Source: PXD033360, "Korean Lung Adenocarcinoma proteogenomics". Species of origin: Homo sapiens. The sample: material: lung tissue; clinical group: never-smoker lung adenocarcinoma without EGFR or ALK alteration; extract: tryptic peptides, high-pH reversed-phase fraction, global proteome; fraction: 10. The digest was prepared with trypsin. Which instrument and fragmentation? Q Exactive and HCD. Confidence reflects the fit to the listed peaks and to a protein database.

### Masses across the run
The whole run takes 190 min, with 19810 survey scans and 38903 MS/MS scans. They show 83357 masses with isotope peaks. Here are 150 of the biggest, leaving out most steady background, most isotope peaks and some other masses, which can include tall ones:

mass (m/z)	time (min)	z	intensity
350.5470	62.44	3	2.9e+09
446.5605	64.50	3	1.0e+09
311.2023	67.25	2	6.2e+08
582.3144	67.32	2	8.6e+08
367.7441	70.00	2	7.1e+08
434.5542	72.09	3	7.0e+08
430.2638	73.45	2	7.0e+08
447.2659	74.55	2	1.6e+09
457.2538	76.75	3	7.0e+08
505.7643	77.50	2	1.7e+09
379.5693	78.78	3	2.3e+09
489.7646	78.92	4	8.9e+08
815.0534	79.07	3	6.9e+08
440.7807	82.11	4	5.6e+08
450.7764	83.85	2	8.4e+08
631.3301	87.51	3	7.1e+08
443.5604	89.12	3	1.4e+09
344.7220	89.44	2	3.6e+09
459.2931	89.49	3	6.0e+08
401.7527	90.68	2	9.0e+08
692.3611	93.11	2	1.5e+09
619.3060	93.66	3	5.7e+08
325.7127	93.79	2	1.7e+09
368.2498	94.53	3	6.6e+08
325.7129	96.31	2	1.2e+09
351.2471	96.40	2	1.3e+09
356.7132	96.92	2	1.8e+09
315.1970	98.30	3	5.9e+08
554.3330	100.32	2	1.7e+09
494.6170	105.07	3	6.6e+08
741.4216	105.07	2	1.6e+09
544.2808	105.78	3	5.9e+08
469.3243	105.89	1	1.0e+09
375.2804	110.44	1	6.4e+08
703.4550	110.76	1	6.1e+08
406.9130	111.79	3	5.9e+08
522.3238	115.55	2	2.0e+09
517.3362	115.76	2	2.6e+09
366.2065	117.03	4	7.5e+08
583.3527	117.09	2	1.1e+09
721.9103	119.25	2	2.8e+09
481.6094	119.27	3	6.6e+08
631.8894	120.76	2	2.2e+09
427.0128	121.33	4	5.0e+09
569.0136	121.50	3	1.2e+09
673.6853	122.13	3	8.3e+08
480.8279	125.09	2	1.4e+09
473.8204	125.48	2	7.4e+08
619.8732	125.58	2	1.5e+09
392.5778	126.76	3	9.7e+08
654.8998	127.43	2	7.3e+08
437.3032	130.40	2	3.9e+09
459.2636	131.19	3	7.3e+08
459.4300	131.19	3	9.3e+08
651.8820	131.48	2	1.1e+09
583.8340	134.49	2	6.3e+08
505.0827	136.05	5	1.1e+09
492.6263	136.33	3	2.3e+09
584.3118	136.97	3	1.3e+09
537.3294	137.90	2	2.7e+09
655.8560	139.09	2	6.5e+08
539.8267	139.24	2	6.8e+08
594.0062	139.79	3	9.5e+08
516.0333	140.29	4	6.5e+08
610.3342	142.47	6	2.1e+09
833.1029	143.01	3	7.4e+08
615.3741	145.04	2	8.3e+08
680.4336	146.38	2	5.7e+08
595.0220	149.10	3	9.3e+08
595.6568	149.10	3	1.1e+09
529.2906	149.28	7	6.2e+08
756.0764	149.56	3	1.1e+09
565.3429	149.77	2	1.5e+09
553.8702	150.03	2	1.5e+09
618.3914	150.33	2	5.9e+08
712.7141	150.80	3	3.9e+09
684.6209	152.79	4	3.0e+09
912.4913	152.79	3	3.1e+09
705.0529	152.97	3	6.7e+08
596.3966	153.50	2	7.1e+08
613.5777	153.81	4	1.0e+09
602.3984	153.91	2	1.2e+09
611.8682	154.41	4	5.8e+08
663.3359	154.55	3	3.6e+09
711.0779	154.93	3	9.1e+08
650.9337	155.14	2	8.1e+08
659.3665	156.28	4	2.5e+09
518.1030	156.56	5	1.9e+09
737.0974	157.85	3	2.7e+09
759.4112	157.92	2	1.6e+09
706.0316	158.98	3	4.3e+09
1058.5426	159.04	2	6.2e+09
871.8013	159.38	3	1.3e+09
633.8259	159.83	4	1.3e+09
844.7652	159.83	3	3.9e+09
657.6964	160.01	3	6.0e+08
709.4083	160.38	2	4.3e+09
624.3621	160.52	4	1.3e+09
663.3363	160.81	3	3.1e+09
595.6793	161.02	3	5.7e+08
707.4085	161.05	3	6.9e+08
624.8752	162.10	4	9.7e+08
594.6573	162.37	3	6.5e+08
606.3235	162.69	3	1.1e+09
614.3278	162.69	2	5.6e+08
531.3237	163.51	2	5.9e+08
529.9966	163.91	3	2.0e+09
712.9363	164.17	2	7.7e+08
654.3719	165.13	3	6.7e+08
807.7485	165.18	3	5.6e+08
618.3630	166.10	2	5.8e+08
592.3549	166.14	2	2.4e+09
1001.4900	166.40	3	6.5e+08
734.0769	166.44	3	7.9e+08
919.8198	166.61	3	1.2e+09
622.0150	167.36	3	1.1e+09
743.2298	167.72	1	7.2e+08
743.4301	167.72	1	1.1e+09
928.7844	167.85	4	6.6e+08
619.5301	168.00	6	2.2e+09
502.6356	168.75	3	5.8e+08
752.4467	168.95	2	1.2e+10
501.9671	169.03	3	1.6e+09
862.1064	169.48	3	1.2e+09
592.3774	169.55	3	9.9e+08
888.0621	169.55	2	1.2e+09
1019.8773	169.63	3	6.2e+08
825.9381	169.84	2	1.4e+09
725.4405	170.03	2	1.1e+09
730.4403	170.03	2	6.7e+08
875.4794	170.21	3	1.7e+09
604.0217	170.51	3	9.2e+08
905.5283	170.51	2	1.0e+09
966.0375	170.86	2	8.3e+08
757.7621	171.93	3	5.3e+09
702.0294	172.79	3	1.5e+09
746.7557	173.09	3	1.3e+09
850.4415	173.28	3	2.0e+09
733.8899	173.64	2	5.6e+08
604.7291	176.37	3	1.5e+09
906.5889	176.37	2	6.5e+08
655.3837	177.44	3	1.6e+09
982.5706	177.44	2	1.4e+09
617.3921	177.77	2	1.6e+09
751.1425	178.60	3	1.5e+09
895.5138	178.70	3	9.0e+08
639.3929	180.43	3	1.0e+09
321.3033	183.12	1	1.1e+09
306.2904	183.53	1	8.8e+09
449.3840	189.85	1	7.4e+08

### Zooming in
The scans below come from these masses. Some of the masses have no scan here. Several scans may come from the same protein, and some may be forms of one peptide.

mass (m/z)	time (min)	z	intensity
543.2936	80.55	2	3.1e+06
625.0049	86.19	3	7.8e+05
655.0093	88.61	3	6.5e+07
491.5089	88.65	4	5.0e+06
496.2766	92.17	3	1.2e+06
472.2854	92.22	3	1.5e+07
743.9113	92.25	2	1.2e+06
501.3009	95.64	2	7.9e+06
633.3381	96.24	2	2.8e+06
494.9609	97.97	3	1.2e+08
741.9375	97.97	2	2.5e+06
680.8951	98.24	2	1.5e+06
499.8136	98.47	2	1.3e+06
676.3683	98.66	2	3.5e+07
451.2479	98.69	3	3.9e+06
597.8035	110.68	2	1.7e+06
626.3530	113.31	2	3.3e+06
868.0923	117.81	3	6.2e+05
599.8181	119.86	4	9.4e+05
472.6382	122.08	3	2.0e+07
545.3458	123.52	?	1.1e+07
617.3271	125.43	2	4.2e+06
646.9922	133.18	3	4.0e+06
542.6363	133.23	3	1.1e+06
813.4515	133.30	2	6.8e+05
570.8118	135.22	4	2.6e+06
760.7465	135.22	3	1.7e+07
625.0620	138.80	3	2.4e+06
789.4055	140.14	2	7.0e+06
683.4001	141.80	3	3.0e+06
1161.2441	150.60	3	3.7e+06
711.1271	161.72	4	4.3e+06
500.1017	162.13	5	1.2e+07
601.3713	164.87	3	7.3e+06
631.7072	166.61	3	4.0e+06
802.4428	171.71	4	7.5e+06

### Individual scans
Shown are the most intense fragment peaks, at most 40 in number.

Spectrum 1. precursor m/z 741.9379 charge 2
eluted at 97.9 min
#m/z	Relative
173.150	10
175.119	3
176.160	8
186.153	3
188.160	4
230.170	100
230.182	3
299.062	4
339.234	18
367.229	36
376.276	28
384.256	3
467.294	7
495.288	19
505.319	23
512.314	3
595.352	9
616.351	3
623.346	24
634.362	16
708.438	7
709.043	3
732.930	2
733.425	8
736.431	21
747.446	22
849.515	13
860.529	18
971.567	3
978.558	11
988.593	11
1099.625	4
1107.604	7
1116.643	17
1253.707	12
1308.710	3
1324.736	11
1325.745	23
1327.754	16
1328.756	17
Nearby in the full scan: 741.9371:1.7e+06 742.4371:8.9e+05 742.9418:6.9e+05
Identified fragments: 230.170 (tag ion) | 339.234 (a1) | 367.229 (b1) | 376.276 (y1) | 467.294 (a2) | 495.288 (b2) | 505.319 (y2) | 595.352 (a3) | 616.351 (y3-H2O) | 623.346 (b3) | 634.362 (y3) | 708.438 (a4) | 732.930 (precursor-H2O 2+) | 733.425 (precursor-NH3 2+) | 736.431 (b4) | 747.446 (y4) | 849.515 (b5) | 860.529 (y5) | 971.567 (y6-NH3) | 978.558 (b6) | 988.593 (y6) | 1099.625 (y7-NH3) | 1107.604 (b7) | 1116.643 (y7)
Proposed peptide: [TMT6plex]-HQQLLEEK[TMT6plex] - very strong, 99%
Source protein: Myosin-10 (MYH10, P35580)

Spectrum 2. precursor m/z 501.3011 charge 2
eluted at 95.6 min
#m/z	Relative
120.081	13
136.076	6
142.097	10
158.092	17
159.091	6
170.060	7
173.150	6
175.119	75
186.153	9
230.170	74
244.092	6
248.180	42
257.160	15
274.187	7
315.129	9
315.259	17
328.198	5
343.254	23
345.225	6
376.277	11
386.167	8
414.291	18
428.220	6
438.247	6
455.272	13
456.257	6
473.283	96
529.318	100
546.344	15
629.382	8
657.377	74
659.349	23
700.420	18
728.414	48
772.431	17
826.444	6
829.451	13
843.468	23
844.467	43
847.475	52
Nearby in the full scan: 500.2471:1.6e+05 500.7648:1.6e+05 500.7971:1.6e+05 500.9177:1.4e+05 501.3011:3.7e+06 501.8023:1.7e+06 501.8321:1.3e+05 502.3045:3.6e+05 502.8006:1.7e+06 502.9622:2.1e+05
Identified fragments: 158.092 (y1-NH3) | 175.119 (y1) | 230.170 (tag ion) | 244.092 (int(DQ)) | 257.160 (y2-NH3) | 274.187 (y2) | 315.129 (int(ADQ)) | 315.259 (a1) | 328.198 (y3-NH3) | 343.254 (b1) | 345.225 (y3) | 386.167 (int(ADQA)) | 414.291 (b2) | 455.272 (y4-H2O) | 456.257 (y4-NH3) | 473.283 (y4) | 529.318 (b3) | 629.382 (a4) | 657.377 (b4) | 659.349 (y6) | 700.420 (a5) | 728.414 (b5)
Proposed peptide: [TMT6plex]-LADQAVR - very strong, 99%
Source protein: Bridging integrator 2 (BIN2, Q9UBW5)

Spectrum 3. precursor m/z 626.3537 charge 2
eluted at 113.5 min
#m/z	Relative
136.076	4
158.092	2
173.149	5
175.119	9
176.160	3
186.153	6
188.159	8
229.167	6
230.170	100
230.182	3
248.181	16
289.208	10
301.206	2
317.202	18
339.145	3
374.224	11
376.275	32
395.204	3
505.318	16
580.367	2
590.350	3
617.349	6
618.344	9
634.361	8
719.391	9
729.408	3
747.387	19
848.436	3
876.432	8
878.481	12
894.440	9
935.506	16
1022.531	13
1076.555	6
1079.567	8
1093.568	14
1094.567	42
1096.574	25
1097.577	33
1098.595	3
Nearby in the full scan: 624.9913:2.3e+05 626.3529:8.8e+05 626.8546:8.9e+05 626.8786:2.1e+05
Identified fragments: 230.170 (tag ion) | 289.208 (a1) | 317.202 (b1) | 374.224 (b2) | 376.275 (y1) | 505.318 (y2) | 590.350 (a4) | 617.349 (precursor-H2O 2+) | 618.344 (b4) | 634.361 (y3) | 719.391 (a5) | 747.387 (b5) | 848.436 (a6) | 876.432 (b6) | 878.481 (y5) | 935.506 (y6)
Proposed peptide: [TMT6plex]-SGPFEEK[TMT6plex] - very strong, 99%
Source protein: Large ribosomal subunit protein uL2m (MRPL2, Q5T653)

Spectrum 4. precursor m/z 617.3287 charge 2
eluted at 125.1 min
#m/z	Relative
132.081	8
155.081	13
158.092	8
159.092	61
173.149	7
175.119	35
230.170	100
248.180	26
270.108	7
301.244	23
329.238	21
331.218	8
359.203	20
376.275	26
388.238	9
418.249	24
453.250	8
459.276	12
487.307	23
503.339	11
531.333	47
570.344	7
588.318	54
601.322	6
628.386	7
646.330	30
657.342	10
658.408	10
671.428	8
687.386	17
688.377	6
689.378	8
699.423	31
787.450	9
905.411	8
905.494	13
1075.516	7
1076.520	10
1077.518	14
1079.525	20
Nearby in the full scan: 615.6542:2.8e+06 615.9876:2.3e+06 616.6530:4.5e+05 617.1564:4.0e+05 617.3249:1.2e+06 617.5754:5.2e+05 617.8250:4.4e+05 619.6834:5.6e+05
Identified fragments: 158.092 (y1-NH3) | 159.092 (imm. W) | 175.119 (y1) | 230.170 (tag ion) | 301.244 (a1) | 329.238 (b1) | 588.318 (b4) | 646.330 (y5) | 687.386 (b5) | 905.411 (y8)
Proposed peptide: [TMT6plex]-VGSDVWGER - strong, 90%
Source protein: Coiled-coil domain-containing protein 71L (CCDC71L, Q8N9Z2)

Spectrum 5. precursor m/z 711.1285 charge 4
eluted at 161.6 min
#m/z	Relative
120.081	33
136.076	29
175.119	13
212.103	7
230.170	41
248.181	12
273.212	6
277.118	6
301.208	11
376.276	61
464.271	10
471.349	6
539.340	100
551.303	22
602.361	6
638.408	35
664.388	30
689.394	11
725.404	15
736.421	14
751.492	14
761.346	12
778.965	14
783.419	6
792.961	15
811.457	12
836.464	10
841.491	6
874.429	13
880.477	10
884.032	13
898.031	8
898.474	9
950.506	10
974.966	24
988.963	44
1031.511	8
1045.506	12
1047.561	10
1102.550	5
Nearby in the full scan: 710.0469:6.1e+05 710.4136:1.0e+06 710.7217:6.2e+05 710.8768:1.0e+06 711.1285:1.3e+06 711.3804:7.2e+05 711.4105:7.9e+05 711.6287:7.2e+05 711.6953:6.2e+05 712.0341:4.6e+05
Identified fragments: 120.081 (imm. F) | 136.076 (imm. Y) | 230.170 (tag ion) | 273.212 (a1) | 301.208 (b1) | 376.276 (y1) | 464.271 (b2) | 539.340 (y2) | 551.303 (b3) | 638.408 (y3) | 664.388 (b4) | 751.492 (y4) | 811.457 (b5) | 880.477 (b6-H2O) | 988.963 (b15 2+) | 1045.506 (b16 2+)
Proposed peptide: [TMT6plex]-AYSLFSYN[Deamidated]TQGRDNELLVYK[TMT6plex] with an M+1 precursor - weak, 40%; else [TMT6plex]-AYSLFSYNTQGRDN[Deamidated]ELLVYK[TMT6plex] with an M+1 precursor - very weak, 35%; else [TMT6plex]-AYSLFSYNTQ[Deamidated]GRDNELLVYK[TMT6plex] with an M+1 precursor - very weak, 10%
Source protein: Serum amyloid P-component (APCS, P02743)

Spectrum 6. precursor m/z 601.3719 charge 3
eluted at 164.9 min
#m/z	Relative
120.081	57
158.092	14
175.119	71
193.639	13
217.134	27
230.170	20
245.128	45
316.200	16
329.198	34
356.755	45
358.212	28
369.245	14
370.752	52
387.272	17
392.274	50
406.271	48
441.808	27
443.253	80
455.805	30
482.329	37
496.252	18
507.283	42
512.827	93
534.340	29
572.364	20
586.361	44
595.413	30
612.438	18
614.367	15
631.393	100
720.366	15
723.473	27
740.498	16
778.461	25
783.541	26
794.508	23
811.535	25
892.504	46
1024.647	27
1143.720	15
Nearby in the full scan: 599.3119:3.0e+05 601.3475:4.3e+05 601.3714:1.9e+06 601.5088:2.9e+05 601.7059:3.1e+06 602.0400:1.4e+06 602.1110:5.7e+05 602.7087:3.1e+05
Identified fragments: 120.081 (imm. F) | 158.092 (y1-NH3) | 175.119 (y1) | 193.639 (b1 2+) | 217.134 (int(FP-CO)) | 230.170 (tag ion) | 245.128 (int(FP)) | 316.200 (y5 2+) | 358.212 (int(PFL)) | 370.752 (b4 2+) | 387.272 (y3) | 406.271 (b5 2+) | 455.805 (b6 2+) | 482.329 (b2-NH3) | 512.827 (b7 2+) | 534.340 (y4) | 586.361 (b8 2+) | 595.413 (b3-NH3) | 612.438 (b3) | 614.367 (y5-NH3) | 631.393 (y5) | 723.473 (b4-NH3) | 740.498 (b4) | 778.461 (y6) | 783.541 (a5) | 794.508 (b5-NH3) | 811.535 (b5) | 892.504 (y7) | 1024.647 (b7)
Proposed peptide: [TMT6plex]-RILQAVNFPFLVR - very strong, 99%
Source protein: cAMP-dependent protein kinase catalytic subunit beta (PRKACB, P22694)

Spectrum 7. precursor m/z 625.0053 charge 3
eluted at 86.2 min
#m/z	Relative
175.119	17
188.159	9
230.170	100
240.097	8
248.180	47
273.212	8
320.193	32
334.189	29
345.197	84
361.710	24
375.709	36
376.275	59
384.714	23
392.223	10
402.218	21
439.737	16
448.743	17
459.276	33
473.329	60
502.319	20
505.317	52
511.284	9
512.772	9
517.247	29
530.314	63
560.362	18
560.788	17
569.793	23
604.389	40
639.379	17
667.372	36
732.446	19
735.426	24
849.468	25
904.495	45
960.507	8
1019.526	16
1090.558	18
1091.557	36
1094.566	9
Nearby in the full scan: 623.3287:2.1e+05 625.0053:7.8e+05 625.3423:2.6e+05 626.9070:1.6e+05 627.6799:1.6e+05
Identified fragments: 230.170 (tag ion) | 334.189 (b4 2+) | 375.709 (b5-H2O 2+) | 376.275 (y1) | 384.714 (b5 2+) | 439.737 (b6-H2O 2+) | 448.743 (b6 2+) | 459.276 (b2) | 502.319 (a3) | 505.317 (y2) | 512.772 (b7 2+) | 530.314 (b3) | 560.788 (b8-H2O 2+) | 569.793 (b8 2+) | 604.389 (y3) | 639.379 (a4) | 667.372 (b4) | 735.426 (y4) | 849.468 (y5) | 960.507 (y6-NH3)
Proposed peptide: [TMT6plex]-TQAHTQQNMVEK[TMT6plex] - very strong, 99%
Source protein: NEDD4-binding protein 1 (N4BP1, O75113)

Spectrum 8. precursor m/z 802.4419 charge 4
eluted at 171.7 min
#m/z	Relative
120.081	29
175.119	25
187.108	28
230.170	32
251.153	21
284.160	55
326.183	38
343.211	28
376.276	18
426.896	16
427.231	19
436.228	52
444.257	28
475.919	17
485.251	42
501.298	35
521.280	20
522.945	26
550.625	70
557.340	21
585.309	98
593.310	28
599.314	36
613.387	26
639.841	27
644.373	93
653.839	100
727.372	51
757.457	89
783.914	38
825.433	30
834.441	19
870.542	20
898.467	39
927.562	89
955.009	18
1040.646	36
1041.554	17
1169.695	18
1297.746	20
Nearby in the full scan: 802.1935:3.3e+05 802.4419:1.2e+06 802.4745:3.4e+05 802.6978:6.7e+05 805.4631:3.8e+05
Identified fragments: 120.081 (imm. F) | 175.119 (y1) | 230.170 (tag ion) | 251.153 (b2 2+) | 326.183 (y3-NH3) | 343.211 (y3) | 427.231 (y4-NH3) | 436.228 (b9 3+) | 444.257 (y4) | 485.251 (b10 3+) | 501.298 (b2) | 521.280 (b7 2+) | 522.945 (b11 3+) | 557.340 (y5) | 585.309 (b8 2+) | 599.314 (b13 3+) | 644.373 (y6) | 653.839 (b9 2+) | 727.372 (b10 2+) | 757.457 (y7) | 783.914 (b11 2+) | 825.433 (b12-H2O 2+) | 834.441 (b12 2+) | 870.542 (y8) | 898.467 (b13 2+) | 927.562 (y9) | 955.009 (b14 2+) | 1040.646 (y10) | 1041.554 (b7) | 1169.695 (y11) | 1297.746 (y12)
Proposed peptide: [TMT6plex]-RDPNVTEQHFLTQLQELGILSLTPAR with an M+1 precursor - very strong, 98%
Source protein: NEDD4-binding protein 1 (N4BP1, O75113)

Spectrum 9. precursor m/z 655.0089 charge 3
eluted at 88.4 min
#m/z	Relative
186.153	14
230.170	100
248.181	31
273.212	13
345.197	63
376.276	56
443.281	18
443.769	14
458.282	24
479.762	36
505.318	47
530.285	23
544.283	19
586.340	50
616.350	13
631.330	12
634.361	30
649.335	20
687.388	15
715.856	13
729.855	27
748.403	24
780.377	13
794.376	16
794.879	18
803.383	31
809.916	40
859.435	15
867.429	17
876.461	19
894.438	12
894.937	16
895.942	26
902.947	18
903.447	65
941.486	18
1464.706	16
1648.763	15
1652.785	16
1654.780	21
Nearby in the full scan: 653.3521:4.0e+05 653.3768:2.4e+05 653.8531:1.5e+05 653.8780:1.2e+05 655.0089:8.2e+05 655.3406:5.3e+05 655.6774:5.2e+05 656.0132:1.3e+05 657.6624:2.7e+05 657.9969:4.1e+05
Identified fragments: 230.170 (tag ion) | 345.197 (b1) | 376.276 (y1) | 458.282 (b2) | 479.762 (b6 2+) | 505.318 (y2) | 544.283 (b7 2+) | 586.340 (b3) | 616.350 (y3-H2O) | 634.361 (y3) | 649.335 (precursor-NH3 3+) | 687.388 (b4) | 729.855 (b10 2+) | 748.403 (y4) | 794.376 (b11 2+) | 794.879 (b11 2+ isotope) | 809.916 (y11 2+) | 859.435 (y5-NH3) | 876.461 (y5) | 941.486 (b6-NH3)
Proposed peptide: [TMT6plex]-DLQTRDEQNEEK[TMT6plex] - very strong, 99%
Source protein: Myosin-10 (MYH10, P35580)

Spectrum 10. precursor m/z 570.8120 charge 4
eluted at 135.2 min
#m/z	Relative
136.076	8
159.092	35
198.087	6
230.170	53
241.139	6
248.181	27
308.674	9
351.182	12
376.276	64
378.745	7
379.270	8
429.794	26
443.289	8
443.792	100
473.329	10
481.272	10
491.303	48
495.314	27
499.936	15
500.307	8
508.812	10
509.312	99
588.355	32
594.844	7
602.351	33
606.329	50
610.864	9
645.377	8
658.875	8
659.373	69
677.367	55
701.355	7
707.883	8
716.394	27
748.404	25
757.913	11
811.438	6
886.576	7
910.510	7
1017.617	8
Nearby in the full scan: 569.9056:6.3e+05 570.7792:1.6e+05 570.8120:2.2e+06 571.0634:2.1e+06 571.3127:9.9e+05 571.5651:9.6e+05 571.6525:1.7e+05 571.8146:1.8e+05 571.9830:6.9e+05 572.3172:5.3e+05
Identified fragments: 159.092 (imm. W) | 230.170 (tag ion) | 376.276 (y1) | 379.270 (b3 2+) | 443.792 (b4 2+) | 491.303 (y2) | 500.307 (b5-H2O 2+) | 509.312 (b5 2+) | 602.351 (b6 2+) | 606.329 (y3) | 659.373 (b7 2+) | 677.367 (y4) | 707.883 (b8-NH3 2+) | 716.394 (b8 2+) | 748.404 (y5) | 757.913 (b9-H2O 2+) | 886.576 (b4) | 1017.617 (b5)
Proposed peptide: [TMT6plex]-K[TMT6plex]LGEMWNNTAADDK[TMT6plex] - very strong, 99%
Source protein: High mobility group protein B1 (HMGB1, P09429) (or a close relative)

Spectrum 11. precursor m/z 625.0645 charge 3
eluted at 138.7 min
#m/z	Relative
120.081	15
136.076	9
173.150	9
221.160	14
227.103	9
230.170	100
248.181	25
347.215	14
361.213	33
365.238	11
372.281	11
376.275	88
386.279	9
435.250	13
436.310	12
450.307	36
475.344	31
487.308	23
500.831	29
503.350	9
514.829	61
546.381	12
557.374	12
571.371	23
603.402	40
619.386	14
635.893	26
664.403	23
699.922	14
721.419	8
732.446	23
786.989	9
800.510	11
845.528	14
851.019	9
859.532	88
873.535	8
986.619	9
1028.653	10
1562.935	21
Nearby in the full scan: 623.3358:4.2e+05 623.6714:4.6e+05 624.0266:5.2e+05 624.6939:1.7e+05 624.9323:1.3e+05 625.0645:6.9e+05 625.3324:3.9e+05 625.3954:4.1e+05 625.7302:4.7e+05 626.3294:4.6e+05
Identified fragments: 230.170 (tag ion) | 376.275 (y1) | 386.279 (b3 2+) | 450.307 (b4 2+) | 475.344 (y2) | 514.829 (b5 2+) | 546.381 (y3) | 571.371 (b6 2+) | 603.402 (y4) | 619.386 (precursor-NH3 3+) | 635.893 (b7 2+) | 664.403 (b8 2+) | 699.922 (b9 2+) | 732.446 (y5) | 786.989 (y10 2+) | 845.528 (y6) | 1028.653 (b5)
Proposed peptide: [TMT6plex]-AK[TMT6plex]LQELEGAVK[TMT6plex] - very strong, 99%
Source protein: Myosin-10 (MYH10, P35580)

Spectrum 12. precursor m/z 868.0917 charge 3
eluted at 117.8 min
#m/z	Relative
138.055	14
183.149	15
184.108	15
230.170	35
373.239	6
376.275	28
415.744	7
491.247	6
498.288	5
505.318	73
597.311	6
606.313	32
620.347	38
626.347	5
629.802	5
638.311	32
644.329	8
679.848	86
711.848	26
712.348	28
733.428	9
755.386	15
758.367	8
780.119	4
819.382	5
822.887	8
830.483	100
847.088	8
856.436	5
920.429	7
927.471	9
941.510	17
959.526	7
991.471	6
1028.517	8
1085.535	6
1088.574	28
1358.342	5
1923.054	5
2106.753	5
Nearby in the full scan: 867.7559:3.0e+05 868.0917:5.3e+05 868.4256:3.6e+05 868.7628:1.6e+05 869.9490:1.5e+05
Identified fragments: 230.170 (tag ion) | 376.275 (y1) | 415.744 (y5 2+) | 491.247 (b2) | 498.288 (b3-CH4SO) | 505.318 (y2) | 620.347 (y3) | 626.347 (b4-CH4SO) | 733.428 (y4) | 755.386 (b5-CH4SO) | 819.382 (b5) | 830.483 (y5) | 856.436 (b6-CH4SO) | 920.429 (b6) | 927.471 (b7-CH4SO) | 941.510 (y6-H2O) | 959.526 (y6) | 991.471 (b7) | 1028.517 (b8-CH4SO) | 1085.535 (b9-CH4SO) | 1088.574 (y7)
Proposed peptide: [TMT6plex]-M[Oxidation]NAQETATGM[Oxidation]AFEEPIDEK[TMT6plex] - strong, 90%
Source protein: 17S U2 SnRNP complex component HTATSF1 (HTATSF1, O43719)

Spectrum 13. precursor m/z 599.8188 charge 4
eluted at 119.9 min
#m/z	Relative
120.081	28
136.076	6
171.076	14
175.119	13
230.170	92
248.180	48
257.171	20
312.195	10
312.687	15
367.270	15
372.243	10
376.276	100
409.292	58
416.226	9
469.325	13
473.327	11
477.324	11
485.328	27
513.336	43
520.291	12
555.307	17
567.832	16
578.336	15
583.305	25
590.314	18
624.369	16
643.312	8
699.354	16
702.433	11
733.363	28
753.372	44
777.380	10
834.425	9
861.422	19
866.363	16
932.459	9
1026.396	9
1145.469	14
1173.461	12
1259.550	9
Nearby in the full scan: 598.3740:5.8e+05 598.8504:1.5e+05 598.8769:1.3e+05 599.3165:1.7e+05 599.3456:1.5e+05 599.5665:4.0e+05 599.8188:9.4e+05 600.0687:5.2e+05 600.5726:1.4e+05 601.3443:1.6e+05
Identified fragments: none made
Proposed peptide: unassigned

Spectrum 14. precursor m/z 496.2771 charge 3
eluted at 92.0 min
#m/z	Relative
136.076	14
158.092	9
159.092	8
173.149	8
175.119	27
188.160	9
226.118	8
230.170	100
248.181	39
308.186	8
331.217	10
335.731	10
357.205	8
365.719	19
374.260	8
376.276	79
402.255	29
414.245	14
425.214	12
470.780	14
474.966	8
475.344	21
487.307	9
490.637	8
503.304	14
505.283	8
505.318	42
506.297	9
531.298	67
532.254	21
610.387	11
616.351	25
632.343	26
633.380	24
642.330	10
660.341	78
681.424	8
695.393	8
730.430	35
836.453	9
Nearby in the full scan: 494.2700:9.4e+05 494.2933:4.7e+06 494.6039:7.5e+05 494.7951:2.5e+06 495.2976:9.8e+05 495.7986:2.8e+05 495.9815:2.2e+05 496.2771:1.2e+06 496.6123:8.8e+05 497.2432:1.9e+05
Identified fragments: 226.118 (int(PQ)) | 230.170 (tag ion) | 308.186 (y3-H2O 2+) | 331.217 (b1) | 357.205 (y4-NH3 2+) | 365.719 (y4 2+) | 374.260 (a2) | 376.276 (y1) | 402.255 (b2) | 414.245 (y5 2+) | 487.307 (y2-H2O) | 503.304 (a3) | 505.318 (y2) | 531.298 (b3) | 616.351 (y3-NH3) | 632.343 (a4) | 633.380 (y3) | 642.330 (b4-H2O) | 660.341 (b4) | 730.430 (y4)
Proposed peptide: [TMT6plex]-TAEEPPQEK[TMT6plex] - very strong, 99%
Source protein: 17S U2 SnRNP complex component HTATSF1 (HTATSF1, O43719)

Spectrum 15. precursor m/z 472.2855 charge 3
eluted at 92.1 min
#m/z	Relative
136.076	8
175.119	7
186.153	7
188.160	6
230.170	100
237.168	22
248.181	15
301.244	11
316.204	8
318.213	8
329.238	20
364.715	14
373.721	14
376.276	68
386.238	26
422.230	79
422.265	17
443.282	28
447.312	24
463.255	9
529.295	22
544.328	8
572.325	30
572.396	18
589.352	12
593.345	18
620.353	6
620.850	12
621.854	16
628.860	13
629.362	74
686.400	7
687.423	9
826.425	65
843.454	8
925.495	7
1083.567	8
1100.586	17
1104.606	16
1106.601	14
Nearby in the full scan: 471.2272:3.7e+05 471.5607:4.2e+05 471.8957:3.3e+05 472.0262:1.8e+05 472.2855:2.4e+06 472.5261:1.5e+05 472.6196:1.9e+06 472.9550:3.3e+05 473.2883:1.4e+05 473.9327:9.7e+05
Identified fragments: 230.170 (tag ion) | 237.168 (y2 2+) | 301.244 (a1) | 329.238 (b1) | 364.715 (b4 2+) | 376.276 (y1) | 422.230 (b5 2+) | 422.265 (y5 2+) | 443.282 (b2) | 463.255 (b6-NH3 2+) | 544.328 (a3) | 572.325 (b3) | 572.396 (y3) | 687.423 (y4) | 826.425 (b5-NH3) | 843.454 (b5) | 925.495 (b6-NH3)
Proposed peptide: [TMT6plex]-VNERDVPK[TMT6plex] - very strong, 99%
Source protein: Sciellin (SCEL, O95171)

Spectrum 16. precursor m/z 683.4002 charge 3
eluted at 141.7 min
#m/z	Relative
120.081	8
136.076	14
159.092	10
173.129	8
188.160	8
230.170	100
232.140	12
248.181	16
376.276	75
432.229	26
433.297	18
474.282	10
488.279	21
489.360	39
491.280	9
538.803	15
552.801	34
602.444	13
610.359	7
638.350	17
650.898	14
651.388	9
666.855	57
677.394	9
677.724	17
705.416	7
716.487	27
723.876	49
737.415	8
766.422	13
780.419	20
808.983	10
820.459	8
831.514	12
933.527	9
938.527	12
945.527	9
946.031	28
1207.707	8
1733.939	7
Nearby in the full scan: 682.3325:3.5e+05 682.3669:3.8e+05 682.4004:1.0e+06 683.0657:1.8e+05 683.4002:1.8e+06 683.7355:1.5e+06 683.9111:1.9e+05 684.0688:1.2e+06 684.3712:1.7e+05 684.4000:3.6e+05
Identified fragments: 230.170 (tag ion) | 376.276 (y1) | 432.229 (b2) | 488.279 (b5 2+) | 489.360 (y2) | 552.801 (b6 2+) | 602.444 (y3) | 666.855 (b8 2+) | 677.394 (precursor-H2O 3+) | 677.724 (precursor-NH3 3+) | 716.487 (y4) | 723.876 (b9 2+) | 780.419 (b10 2+) | 808.983 (y10 2+) | 831.514 (y5)
Proposed peptide: [TMT6plex]-SDK[TMT6plex]GEELDNLIK[TMT6plex] - very strong, 99%
Source protein: Sciellin (SCEL, O95171)

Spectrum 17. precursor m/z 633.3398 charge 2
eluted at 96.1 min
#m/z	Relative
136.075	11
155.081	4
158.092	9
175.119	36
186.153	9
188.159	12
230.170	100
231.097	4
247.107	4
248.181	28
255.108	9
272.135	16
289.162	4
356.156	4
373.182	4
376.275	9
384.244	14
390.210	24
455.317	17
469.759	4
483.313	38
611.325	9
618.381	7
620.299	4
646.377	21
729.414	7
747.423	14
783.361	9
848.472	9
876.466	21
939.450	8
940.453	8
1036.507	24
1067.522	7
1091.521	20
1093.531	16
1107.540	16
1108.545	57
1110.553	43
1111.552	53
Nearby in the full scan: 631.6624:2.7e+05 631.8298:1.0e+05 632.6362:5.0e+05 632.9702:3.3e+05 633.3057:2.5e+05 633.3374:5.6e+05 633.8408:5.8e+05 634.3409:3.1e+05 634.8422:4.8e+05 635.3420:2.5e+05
Identified fragments: 136.075 (imm. Y) | 158.092 (y1-NH3) | 175.119 (y1) | 230.170 (tag ion) | 272.135 (y2-NH3) | 289.162 (y2) | 373.182 (y3-NH3) | 384.244 (b2) | 390.210 (y3) | 455.317 (a3) | 483.313 (b3) | 618.381 (a4) | 620.299 (y5) | 646.377 (b4) | 729.414 (b5-H2O) | 747.423 (b5) | 783.361 (y6) | 848.472 (a6) | 876.466 (b6) | 939.450 (y8) | 940.453 (y8 isotope)
Proposed peptide: [TMT6plex]-PGVYTETNR - very strong, 99%
Source protein: Sciellin (SCEL, O95171)

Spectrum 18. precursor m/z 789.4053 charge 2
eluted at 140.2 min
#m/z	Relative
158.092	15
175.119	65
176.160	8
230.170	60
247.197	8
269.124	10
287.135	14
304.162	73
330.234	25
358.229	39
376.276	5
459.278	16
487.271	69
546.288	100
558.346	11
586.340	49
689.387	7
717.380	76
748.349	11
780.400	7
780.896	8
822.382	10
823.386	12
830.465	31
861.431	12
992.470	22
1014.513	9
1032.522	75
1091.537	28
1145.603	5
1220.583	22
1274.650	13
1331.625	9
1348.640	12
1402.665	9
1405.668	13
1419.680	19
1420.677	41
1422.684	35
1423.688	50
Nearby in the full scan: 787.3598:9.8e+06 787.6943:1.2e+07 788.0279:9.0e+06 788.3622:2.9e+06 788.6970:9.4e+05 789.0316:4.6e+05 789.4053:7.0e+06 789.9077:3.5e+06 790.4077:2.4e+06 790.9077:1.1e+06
Identified fragments: 158.092 (y1-NH3) | 175.119 (y1) | 230.170 (tag ion) | 287.135 (y2-NH3) | 304.162 (y2) | 330.234 (a1) | 358.229 (b1) | 459.278 (a2) | 487.271 (b2) | 546.288 (y4) | 558.346 (a3) | 586.340 (b3) | 689.387 (a4) | 717.380 (b4) | 748.349 (y6) | 780.400 (precursor-H2O 2+) | 780.896 (precursor-NH3 2+) | 830.465 (b5) | 861.431 (y7) | 992.470 (y8) | 1014.513 (b7-H2O) | 1032.522 (b7) | 1091.537 (y9) | 1145.603 (b8) | 1220.583 (y10) | 1274.650 (b9)
Proposed peptide: [TMT6plex]-QEVMISDLEER - very strong, 99%
Source protein: Myosin-10 (MYH10, P35580)

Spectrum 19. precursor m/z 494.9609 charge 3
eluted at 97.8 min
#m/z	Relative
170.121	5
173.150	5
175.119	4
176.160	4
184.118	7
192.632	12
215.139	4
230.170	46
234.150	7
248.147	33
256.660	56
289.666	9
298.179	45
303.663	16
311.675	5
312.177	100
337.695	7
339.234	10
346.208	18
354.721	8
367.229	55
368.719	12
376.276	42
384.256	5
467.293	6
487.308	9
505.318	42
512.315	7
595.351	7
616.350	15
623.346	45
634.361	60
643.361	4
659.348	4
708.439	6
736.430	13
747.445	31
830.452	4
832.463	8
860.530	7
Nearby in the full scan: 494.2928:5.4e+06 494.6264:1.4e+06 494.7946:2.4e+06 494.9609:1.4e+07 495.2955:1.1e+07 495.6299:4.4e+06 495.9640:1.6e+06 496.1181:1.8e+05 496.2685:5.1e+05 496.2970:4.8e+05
Same neutral mass as scan 1, in a different charge state and at about the same time. The peaks in common include scan 1's b1, b3, b4, y1, y2, y3, y4 and y5.
Identified fragments: 184.118 (b1 2+) | 230.170 (tag ion) | 248.147 (b2 2+) | 303.663 (b3-NH3 2+) | 312.177 (b3 2+) | 339.234 (a1) | 367.229 (b1) | 368.719 (b4 2+) | 376.276 (y1) | 467.293 (a2) | 487.308 (y2-H2O) | 505.318 (y2) | 595.351 (a3) | 616.350 (y3-H2O) | 623.346 (b3) | 634.361 (y3) | 708.439 (a4) | 736.430 (b4) | 747.445 (y4) | 860.530 (y5)
Proposed peptide: [TMT6plex]-HQQLLEEK[TMT6plex] - very strong, 99%
Source protein: Myosin-10 (MYH10, P35580)

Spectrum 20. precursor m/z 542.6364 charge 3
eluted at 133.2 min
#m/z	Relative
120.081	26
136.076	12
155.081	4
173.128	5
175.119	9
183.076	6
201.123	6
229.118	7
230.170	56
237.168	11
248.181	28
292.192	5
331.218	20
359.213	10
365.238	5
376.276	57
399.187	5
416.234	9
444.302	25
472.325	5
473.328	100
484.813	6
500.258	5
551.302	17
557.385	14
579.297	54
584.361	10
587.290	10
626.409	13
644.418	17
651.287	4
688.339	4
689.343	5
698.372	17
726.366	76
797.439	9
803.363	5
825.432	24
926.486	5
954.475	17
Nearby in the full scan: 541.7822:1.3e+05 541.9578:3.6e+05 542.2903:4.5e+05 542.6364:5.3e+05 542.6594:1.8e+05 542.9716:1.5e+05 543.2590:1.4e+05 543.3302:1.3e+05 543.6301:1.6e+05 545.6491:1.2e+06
Identified fragments: 120.081 (imm. F) | 136.076 (imm. Y) | 201.123 (int(VE-CO)) | 229.118 (int(VE)) | 230.170 (tag ion) | 237.168 (y2 2+) | 331.218 (a1) | 359.213 (b1) | 376.276 (y1) | 416.234 (b2) | 473.328 (y2) | 551.302 (a3) | 579.297 (b3) | 584.361 (y3-NH3) | 698.372 (a4) | 726.366 (b4) | 797.439 (a5) | 825.432 (b5) | 926.486 (a6) | 954.475 (b6)
Proposed peptide: [TMT6plex]-Q[Deamidated]GYFVEAQPK[TMT6plex] - very strong, 99%
Source protein: Serum amyloid P-component (APCS, P02743)

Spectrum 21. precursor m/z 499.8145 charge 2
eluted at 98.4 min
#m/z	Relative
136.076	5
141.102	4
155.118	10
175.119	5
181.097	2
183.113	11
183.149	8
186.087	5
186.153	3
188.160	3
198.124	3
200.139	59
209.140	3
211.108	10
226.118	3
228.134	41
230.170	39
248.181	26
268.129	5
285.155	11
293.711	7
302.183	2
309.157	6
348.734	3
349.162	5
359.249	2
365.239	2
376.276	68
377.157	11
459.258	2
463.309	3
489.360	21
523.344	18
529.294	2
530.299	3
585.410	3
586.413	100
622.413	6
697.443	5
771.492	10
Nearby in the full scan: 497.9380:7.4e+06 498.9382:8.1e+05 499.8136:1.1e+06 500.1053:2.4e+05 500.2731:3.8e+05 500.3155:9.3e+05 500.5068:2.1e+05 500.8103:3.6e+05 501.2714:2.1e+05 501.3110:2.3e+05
Identified fragments: 186.087 (int(GQ)) | 198.124 (int(QP-CO)) | 200.139 (a2) | 211.108 (b2-NH3) | 226.118 (int(QP)) | 228.134 (b2) | 230.170 (tag ion) | 268.129 (b3-NH3) | 285.155 (b3) | 359.249 (y1-NH3) | 376.276 (y1) | 489.360 (y2) | 586.413 (y3) | 697.443 (y4-NH3) | 771.492 (y5)
Proposed peptide: NLGQPIK[TMT6plex] - very strong, 98%
Source protein: Heat shock 70 kDa protein 4 (HSPA4, P34932)

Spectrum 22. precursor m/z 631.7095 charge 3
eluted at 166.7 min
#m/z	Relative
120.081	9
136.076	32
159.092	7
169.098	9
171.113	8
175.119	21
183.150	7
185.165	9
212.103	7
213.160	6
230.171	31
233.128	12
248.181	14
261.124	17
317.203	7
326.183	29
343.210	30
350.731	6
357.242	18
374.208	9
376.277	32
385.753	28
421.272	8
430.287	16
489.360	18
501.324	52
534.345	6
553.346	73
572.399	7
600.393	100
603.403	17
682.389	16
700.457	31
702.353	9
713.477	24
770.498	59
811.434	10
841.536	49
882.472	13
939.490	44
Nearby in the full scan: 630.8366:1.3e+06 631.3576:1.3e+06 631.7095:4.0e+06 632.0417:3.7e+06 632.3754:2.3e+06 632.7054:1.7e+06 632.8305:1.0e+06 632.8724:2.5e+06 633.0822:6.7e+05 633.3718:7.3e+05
Identified fragments: 169.098 (int(PA)) | 171.113 (int(AV)) | 175.119 (y1) | 185.165 (int(VL-CO)) | 213.160 (int(VL)) | 230.171 (tag ion) | 317.203 (b1) | 326.183 (y3-NH3) | 343.210 (y3) | 430.287 (b2) | 501.324 (b3) | 553.346 (y5) | 572.399 (a4) | 600.393 (b4) | 682.389 (y6) | 713.477 (b5) | 770.498 (b6) | 811.434 (y7) | 841.536 (b7) | 882.472 (y8) | 939.490 (y9)
Proposed peptide: [TMT6plex]-SLAVLGALGAEEPLPAR - strong, 90%
Source protein: NEDD4-binding protein 1 (N4BP1, O75113)

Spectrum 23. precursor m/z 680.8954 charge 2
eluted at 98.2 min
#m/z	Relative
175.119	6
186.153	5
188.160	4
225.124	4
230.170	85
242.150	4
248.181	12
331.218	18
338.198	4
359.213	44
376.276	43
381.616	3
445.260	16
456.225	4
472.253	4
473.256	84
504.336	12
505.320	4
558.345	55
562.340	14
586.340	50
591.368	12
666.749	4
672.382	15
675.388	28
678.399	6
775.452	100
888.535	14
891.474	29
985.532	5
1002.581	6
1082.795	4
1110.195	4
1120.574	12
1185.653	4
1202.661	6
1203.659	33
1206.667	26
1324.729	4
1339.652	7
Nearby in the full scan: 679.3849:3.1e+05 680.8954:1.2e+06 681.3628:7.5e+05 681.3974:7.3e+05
Identified fragments: 230.170 (tag ion) | 331.218 (a1) | 359.213 (b1) | 376.276 (y1) | 445.260 (a2) | 456.225 (b2-NH3) | 473.256 (b2) | 504.336 (y2) | 558.345 (a3) | 586.340 (b3) | 591.368 (y3) | 672.382 (precursor-NH3 2+) | 678.399 (y4) | 775.452 (y5) | 888.535 (y6) | 1002.581 (y7)
Proposed peptide: [TMT6plex]-ENLPSSQK[TMT6plex] - very strong, 99%
Source protein: NEDD4-binding protein 1 (N4BP1, O75113)

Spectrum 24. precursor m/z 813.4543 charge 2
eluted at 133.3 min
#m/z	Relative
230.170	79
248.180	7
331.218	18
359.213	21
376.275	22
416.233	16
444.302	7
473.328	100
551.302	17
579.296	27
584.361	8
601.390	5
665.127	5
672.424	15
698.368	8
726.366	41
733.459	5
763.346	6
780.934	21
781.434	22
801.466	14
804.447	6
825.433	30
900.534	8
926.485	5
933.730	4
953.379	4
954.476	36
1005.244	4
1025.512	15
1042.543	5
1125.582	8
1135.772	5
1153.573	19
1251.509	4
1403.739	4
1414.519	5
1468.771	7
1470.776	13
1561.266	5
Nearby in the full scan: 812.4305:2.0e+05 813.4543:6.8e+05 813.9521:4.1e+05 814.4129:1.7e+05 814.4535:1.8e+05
Same neutral mass as scan 20, at another charge and at about the same time. Shared peaks include scan 20's b1, b2, b3, b4, b5, b6, y1 and y2.
Identified fragments: 230.170 (tag ion) | 331.218 (a1) | 359.213 (b1) | 376.275 (y1) | 416.233 (b2) | 473.328 (y2) | 551.302 (a3) | 579.296 (b3) | 584.361 (y3-NH3) | 601.390 (y3) | 672.424 (y4) | 698.368 (a4) | 726.366 (b4) | 801.466 (y5) | 804.447 (precursor-H2O 2+) | 825.433 (b5) | 900.534 (y6) | 926.485 (a6) | 954.476 (b6) | 1025.512 (b7) | 1125.582 (a8) | 1153.573 (b8)
Proposed peptide: [TMT6plex]-Q[Deamidated]GYFVEAQPK[TMT6plex] - very strong, 99%
Source protein: Serum amyloid P-component (APCS, P02743)

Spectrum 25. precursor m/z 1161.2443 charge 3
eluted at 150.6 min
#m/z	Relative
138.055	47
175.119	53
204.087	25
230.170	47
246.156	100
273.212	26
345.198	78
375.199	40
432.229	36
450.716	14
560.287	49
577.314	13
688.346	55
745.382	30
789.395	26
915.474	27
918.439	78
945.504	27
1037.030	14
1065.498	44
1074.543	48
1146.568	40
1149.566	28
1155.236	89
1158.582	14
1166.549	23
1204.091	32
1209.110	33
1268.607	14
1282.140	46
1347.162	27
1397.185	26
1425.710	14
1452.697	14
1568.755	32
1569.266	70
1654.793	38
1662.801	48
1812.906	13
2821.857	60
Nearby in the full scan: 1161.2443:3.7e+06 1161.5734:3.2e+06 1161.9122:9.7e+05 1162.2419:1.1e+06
Identified fragments: 175.119 (y1) | 230.170 (tag ion) | 246.156 (y2) | 345.198 (b1) | 375.199 (y3) | 432.229 (b2) | 560.287 (b3) | 688.346 (b4) | 745.382 (y6) | 789.395 (b5) | 915.474 (y16 2+) | 918.439 (b6) | 945.504 (y8) | 1037.030 (y19 2+) | 1065.498 (b7) | 1074.543 (y9) | 1146.568 (b19 2+) | 1149.566 (y21-NH3 2+) | 1155.236 (precursor-NH3 3+) | 1166.549 (b8) | 1204.091 (b20 2+) | 1268.607 (b21 2+) | 1282.140 (y23 2+) | 1397.185 (y25 2+) | 1452.697 (y26-NH3 2+) | 1568.755 (y28 2+) | 1569.266 (y28 2+ isotope) | 1812.906 (y16-NH3)
Proposed peptide: [TMT6plex]-DSQQTEFTQNAATGLNISRDETVLQEEAR with an M+1 precursor - very strong, 99%
Source protein: NEDD4-binding protein 1 (N4BP1, O75113)

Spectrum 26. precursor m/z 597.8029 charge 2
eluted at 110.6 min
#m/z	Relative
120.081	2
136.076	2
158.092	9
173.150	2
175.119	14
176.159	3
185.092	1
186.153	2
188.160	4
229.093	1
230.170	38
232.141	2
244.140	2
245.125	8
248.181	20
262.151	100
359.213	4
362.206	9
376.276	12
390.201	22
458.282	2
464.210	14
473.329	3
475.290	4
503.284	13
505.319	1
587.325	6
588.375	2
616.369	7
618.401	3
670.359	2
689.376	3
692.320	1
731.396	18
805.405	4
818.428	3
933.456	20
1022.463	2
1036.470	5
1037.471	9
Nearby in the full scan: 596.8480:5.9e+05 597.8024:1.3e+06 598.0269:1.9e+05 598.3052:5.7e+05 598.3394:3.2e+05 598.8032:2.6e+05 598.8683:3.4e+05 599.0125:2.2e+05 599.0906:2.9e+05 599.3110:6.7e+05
Identified fragments: 158.092 (y1-NH3) | 175.119 (y1) | 230.170 (tag ion) | 244.140 (y2-H2O) | 245.125 (y2-NH3) | 262.151 (y2) | 362.206 (a1) | 390.201 (b1) | 464.210 (y4) | 475.290 (a2) | 503.284 (b2) | 588.375 (a3) | 616.369 (b3) | 692.320 (y6) | 731.396 (b4) | 805.405 (y7) | 818.428 (b5) | 933.456 (b6)
Proposed peptide: [TMT6plex]-C[Carbamidomethyl]LLDSDSR - very strong, 99%
Source protein: Gamma-tubulin complex component 3 (TUBGCP3, Q96CW5)

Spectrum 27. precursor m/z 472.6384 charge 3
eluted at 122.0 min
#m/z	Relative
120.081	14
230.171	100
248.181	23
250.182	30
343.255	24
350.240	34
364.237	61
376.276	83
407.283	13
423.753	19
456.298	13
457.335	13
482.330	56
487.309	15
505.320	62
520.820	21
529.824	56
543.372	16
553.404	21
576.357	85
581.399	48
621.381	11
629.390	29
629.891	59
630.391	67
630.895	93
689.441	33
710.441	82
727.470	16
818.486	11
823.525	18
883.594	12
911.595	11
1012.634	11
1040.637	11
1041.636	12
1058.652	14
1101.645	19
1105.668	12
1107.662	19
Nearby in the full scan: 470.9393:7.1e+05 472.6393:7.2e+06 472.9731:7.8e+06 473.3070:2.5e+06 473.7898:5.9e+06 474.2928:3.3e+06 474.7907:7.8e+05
Identified fragments: 230.171 (tag ion) | 250.182 (b2 2+) | 343.255 (b1) | 364.237 (b4 2+) | 376.276 (y1) | 456.298 (b6 2+) | 482.330 (b2-NH3) | 487.309 (y2-H2O) | 505.320 (y2) | 520.820 (b7 2+) | 576.357 (y3) | 581.399 (b3-NH3) | 689.441 (y4) | 710.441 (b4-NH3) | 727.470 (b4) | 818.486 (y5) | 823.525 (b5-NH3) | 883.594 (a6) | 911.595 (b6) | 1012.634 (a7) | 1040.637 (b7) | 1041.636 (b7 isotope)
Proposed peptide: [TMT6plex]-LRVELAEK[TMT6plex] - very strong, 99%
Source protein: Myosin-10 (MYH10, P35580)

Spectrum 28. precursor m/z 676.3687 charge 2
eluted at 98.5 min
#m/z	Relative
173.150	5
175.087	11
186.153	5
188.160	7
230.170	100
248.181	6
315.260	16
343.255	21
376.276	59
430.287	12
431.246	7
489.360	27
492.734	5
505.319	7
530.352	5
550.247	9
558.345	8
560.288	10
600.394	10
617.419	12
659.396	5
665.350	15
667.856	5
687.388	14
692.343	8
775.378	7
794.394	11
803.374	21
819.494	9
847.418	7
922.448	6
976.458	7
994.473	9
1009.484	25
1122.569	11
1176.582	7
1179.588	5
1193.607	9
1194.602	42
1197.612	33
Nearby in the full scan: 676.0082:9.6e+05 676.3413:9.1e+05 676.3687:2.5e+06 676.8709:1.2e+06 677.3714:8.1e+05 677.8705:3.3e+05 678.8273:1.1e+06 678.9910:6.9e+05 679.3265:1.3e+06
Identified fragments: 230.170 (tag ion) | 315.260 (a1) | 343.255 (b1) | 376.276 (y1) | 430.287 (b2) | 505.319 (y2) | 530.352 (a3) | 558.345 (b3) | 659.396 (a4) | 665.350 (y3) | 667.856 (precursor-NH3 2+) | 687.388 (b4) | 794.394 (y4) | 847.418 (b5) | 922.448 (y5) | 976.458 (b6) | 1009.484 (y6)
Proposed peptide: [TMT6plex]-LSQEC[Carbamidomethyl]EK[TMT6plex] - very strong, 99%
Source protein: Heat shock 70 kDa protein 4 (HSPA4, P34932)

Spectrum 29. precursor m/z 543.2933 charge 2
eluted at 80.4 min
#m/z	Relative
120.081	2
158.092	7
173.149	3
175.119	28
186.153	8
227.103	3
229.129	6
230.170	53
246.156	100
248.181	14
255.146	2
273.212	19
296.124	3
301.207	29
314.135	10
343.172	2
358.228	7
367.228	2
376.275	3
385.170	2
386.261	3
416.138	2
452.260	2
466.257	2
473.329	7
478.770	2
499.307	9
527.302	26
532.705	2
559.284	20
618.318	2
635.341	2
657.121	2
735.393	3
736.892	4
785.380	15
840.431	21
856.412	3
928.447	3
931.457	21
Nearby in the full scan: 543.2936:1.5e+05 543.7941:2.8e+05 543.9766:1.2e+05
Identified fragments: 158.092 (y1-NH3) | 175.119 (y1) | 227.103 (int(PE)) | 229.129 (y2-NH3) | 230.170 (tag ion) | 246.156 (y2) | 273.212 (a1) | 296.124 (int(PTD-H2O)) | 301.207 (b1) | 314.135 (int(PTD)) | 343.172 (y3-H2O) | 385.170 (int(PTDA)) | 499.307 (a3) | 527.302 (b3) | 559.284 (y5) | 785.380 (y7) | 840.431 (b6)
Proposed peptide: [TMT6plex]-APEPTDAR - weak, 50%
Source protein: 17S U2 SnRNP complex component HTATSF1 (HTATSF1, O43719), if the peptide is right

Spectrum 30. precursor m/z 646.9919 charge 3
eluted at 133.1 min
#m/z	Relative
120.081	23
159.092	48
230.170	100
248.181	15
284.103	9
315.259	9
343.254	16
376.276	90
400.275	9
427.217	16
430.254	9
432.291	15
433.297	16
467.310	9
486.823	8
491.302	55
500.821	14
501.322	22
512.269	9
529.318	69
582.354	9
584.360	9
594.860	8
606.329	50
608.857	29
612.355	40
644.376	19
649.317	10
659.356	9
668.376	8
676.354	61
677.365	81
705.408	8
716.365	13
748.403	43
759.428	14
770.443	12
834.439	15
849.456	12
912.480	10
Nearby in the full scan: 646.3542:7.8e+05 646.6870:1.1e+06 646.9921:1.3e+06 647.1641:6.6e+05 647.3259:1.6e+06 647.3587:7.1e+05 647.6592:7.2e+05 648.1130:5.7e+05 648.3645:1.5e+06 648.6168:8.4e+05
Against scan 10, the neutral mass is about 341.27 Da lighter. Shared peaks include that scan's y1, y2, y3, y4 and y5. Moved by the same mass: that scan's b5 to 676.354 (b4 here).
Identified fragments: 159.092 (imm. W) | 230.170 (tag ion) | 315.259 (a1) | 343.254 (b1) | 376.276 (y1) | 400.275 (b2) | 491.302 (y2) | 501.322 (a3) | 529.318 (b3) | 606.329 (y3) | 612.355 (b4-CH4SO) | 659.356 (y4-H2O) | 676.354 (b4) | 677.365 (y4) | 748.403 (y5) | 849.456 (y6) | 912.480 (b6-CH4SO)
Proposed peptide: [TMT6plex]-LGEM[Oxidation]WNNTAADDK[TMT6plex] - very strong, 99%
Source protein: High mobility group protein B1 (HMGB1, P09429) (or a close relative)

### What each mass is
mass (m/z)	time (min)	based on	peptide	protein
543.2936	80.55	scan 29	[TMT6plex]-APEPTDAR (uncertain)	HTATSF1, if the peptide is right
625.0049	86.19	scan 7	[TMT6plex]-TQAHTQQNMVEK[TMT6plex]	N4BP1
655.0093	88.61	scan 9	[TMT6plex]-DLQTRDEQNEEK[TMT6plex]	MYH10
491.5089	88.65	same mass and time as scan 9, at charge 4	[TMT6plex]-DLQTRDEQNEEK[TMT6plex]	MYH10
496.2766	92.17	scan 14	[TMT6plex]-TAEEPPQEK[TMT6plex]	HTATSF1
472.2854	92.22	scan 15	[TMT6plex]-VNERDVPK[TMT6plex]	SCEL
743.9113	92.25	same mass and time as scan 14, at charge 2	[TMT6plex]-TAEEPPQEK[TMT6plex]	HTATSF1
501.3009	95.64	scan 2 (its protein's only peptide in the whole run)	[TMT6plex]-LADQAVR	BIN2 (rests on one peptide)
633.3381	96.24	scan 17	[TMT6plex]-PGVYTETNR	SCEL
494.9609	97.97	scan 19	[TMT6plex]-HQQLLEEK[TMT6plex]	MYH10
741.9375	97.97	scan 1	[TMT6plex]-HQQLLEEK[TMT6plex]	MYH10
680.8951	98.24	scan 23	[TMT6plex]-ENLPSSQK[TMT6plex]	N4BP1
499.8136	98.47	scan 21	NLGQPIK[TMT6plex]	HSPA4
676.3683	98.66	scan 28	[TMT6plex]-LSQEC[Carbamidomethyl]EK[TMT6plex]	HSPA4
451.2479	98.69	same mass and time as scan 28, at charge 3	[TMT6plex]-LSQEC[Carbamidomethyl]EK[TMT6plex]	HSPA4
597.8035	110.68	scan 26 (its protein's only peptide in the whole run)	[TMT6plex]-C[Carbamidomethyl]LLDSDSR	TUBGCP3 (rests on one peptide)
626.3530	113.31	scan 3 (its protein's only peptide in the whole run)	[TMT6plex]-SGPFEEK[TMT6plex]	MRPL2 (rests on one peptide)
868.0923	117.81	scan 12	[TMT6plex]-M[Oxidation]NAQETATGM[Oxidation]AFEEPIDEK[TMT6plex]	HTATSF1
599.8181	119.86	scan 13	unknown	-
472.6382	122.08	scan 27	[TMT6plex]-LRVELAEK[TMT6plex]	MYH10
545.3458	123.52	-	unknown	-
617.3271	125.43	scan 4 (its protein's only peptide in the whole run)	[TMT6plex]-VGSDVWGER	CCDC71L (rests on one peptide)
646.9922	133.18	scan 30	[TMT6plex]-LGEM[Oxidation]WNNTAADDK[TMT6plex]	HMGB1 (or a close relative)
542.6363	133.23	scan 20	[TMT6plex]-Q[Deamidated]GYFVEAQPK[TMT6plex]	APCS
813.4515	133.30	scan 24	[TMT6plex]-Q[Deamidated]GYFVEAQPK[TMT6plex]	APCS
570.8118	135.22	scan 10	[TMT6plex]-K[TMT6plex]LGEMWNNTAADDK[TMT6plex]	HMGB1 (or a close relative)
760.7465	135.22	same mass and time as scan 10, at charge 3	[TMT6plex]-K[TMT6plex]LGEMWNNTAADDK[TMT6plex]	HMGB1 (or a close relative)
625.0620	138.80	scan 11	[TMT6plex]-AK[TMT6plex]LQELEGAVK[TMT6plex]	MYH10
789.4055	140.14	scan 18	[TMT6plex]-QEVMISDLEER	MYH10
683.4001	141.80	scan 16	[TMT6plex]-SDK[TMT6plex]GEELDNLIK[TMT6plex]	SCEL
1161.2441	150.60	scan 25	[TMT6plex]-DSQQTEFTQNAATGLNISRDETVLQEEAR with an M+1 precursor	N4BP1
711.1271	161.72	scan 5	[TMT6plex]-AYSLFSYN[Deamidated]TQGRDNELLVYK[TMT6plex] with an M+1 precursor (uncertain)	APCS
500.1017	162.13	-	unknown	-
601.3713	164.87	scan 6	[TMT6plex]-RILQAVNFPFLVR	PRKACB
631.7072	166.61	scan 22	[TMT6plex]-SLAVLGALGAEEPLPAR	N4BP1
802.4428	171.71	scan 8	[TMT6plex]-RDPNVTEQHFLTQLQELGILSLTPAR with an M+1 precursor	N4BP1

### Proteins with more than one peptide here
- Scans 1, 9, 11, 18, 19 and 27: 5 peptides of Myosin-10 (MYH10, P35580). These scans cover residues 882-889, 1032-1042, 1274-1281, 1579-1590 and 1799-1809 of its 1976 residues.
- Scans 5, 20 and 24: 2 peptides of Serum amyloid P-component (APCS, P02743). These scans cover residues 65-84 and 140-149 of its 223 residues.
- Scans 7, 8, 22, 23 and 25: 5 peptides of NEDD4-binding protein 1 (N4BP1, O75113). These scans cover residues 34-50, 145-152, 209-237, 430-441 and 668-693 of its 896 residues.
- Scans 10 and 30: 2 peptides of High mobility group protein B1 (HMGB1, P09429). These scans cover residues 128-141 of its 215 residues. Each could also come from a close relative.
- Scans 12 and 14: 2 peptides of 17S U2 SnRNP complex component HTATSF1 (HTATSF1, O43719). These scans cover residues 96-104 and 411-429 of its 755 residues. Scan 29 may belong here too.
- Scans 15, 16 and 17: 3 peptides of Sciellin (SCEL, O95171). These scans cover residues 76-83, 216-224 and 248-259 of its 688 residues.
- Scans 21 and 28: 2 peptides of Heat shock 70 kDa protein 4 (HSPA4, P34932). These scans cover residues 266-272 and 680-686 of its 840 residues.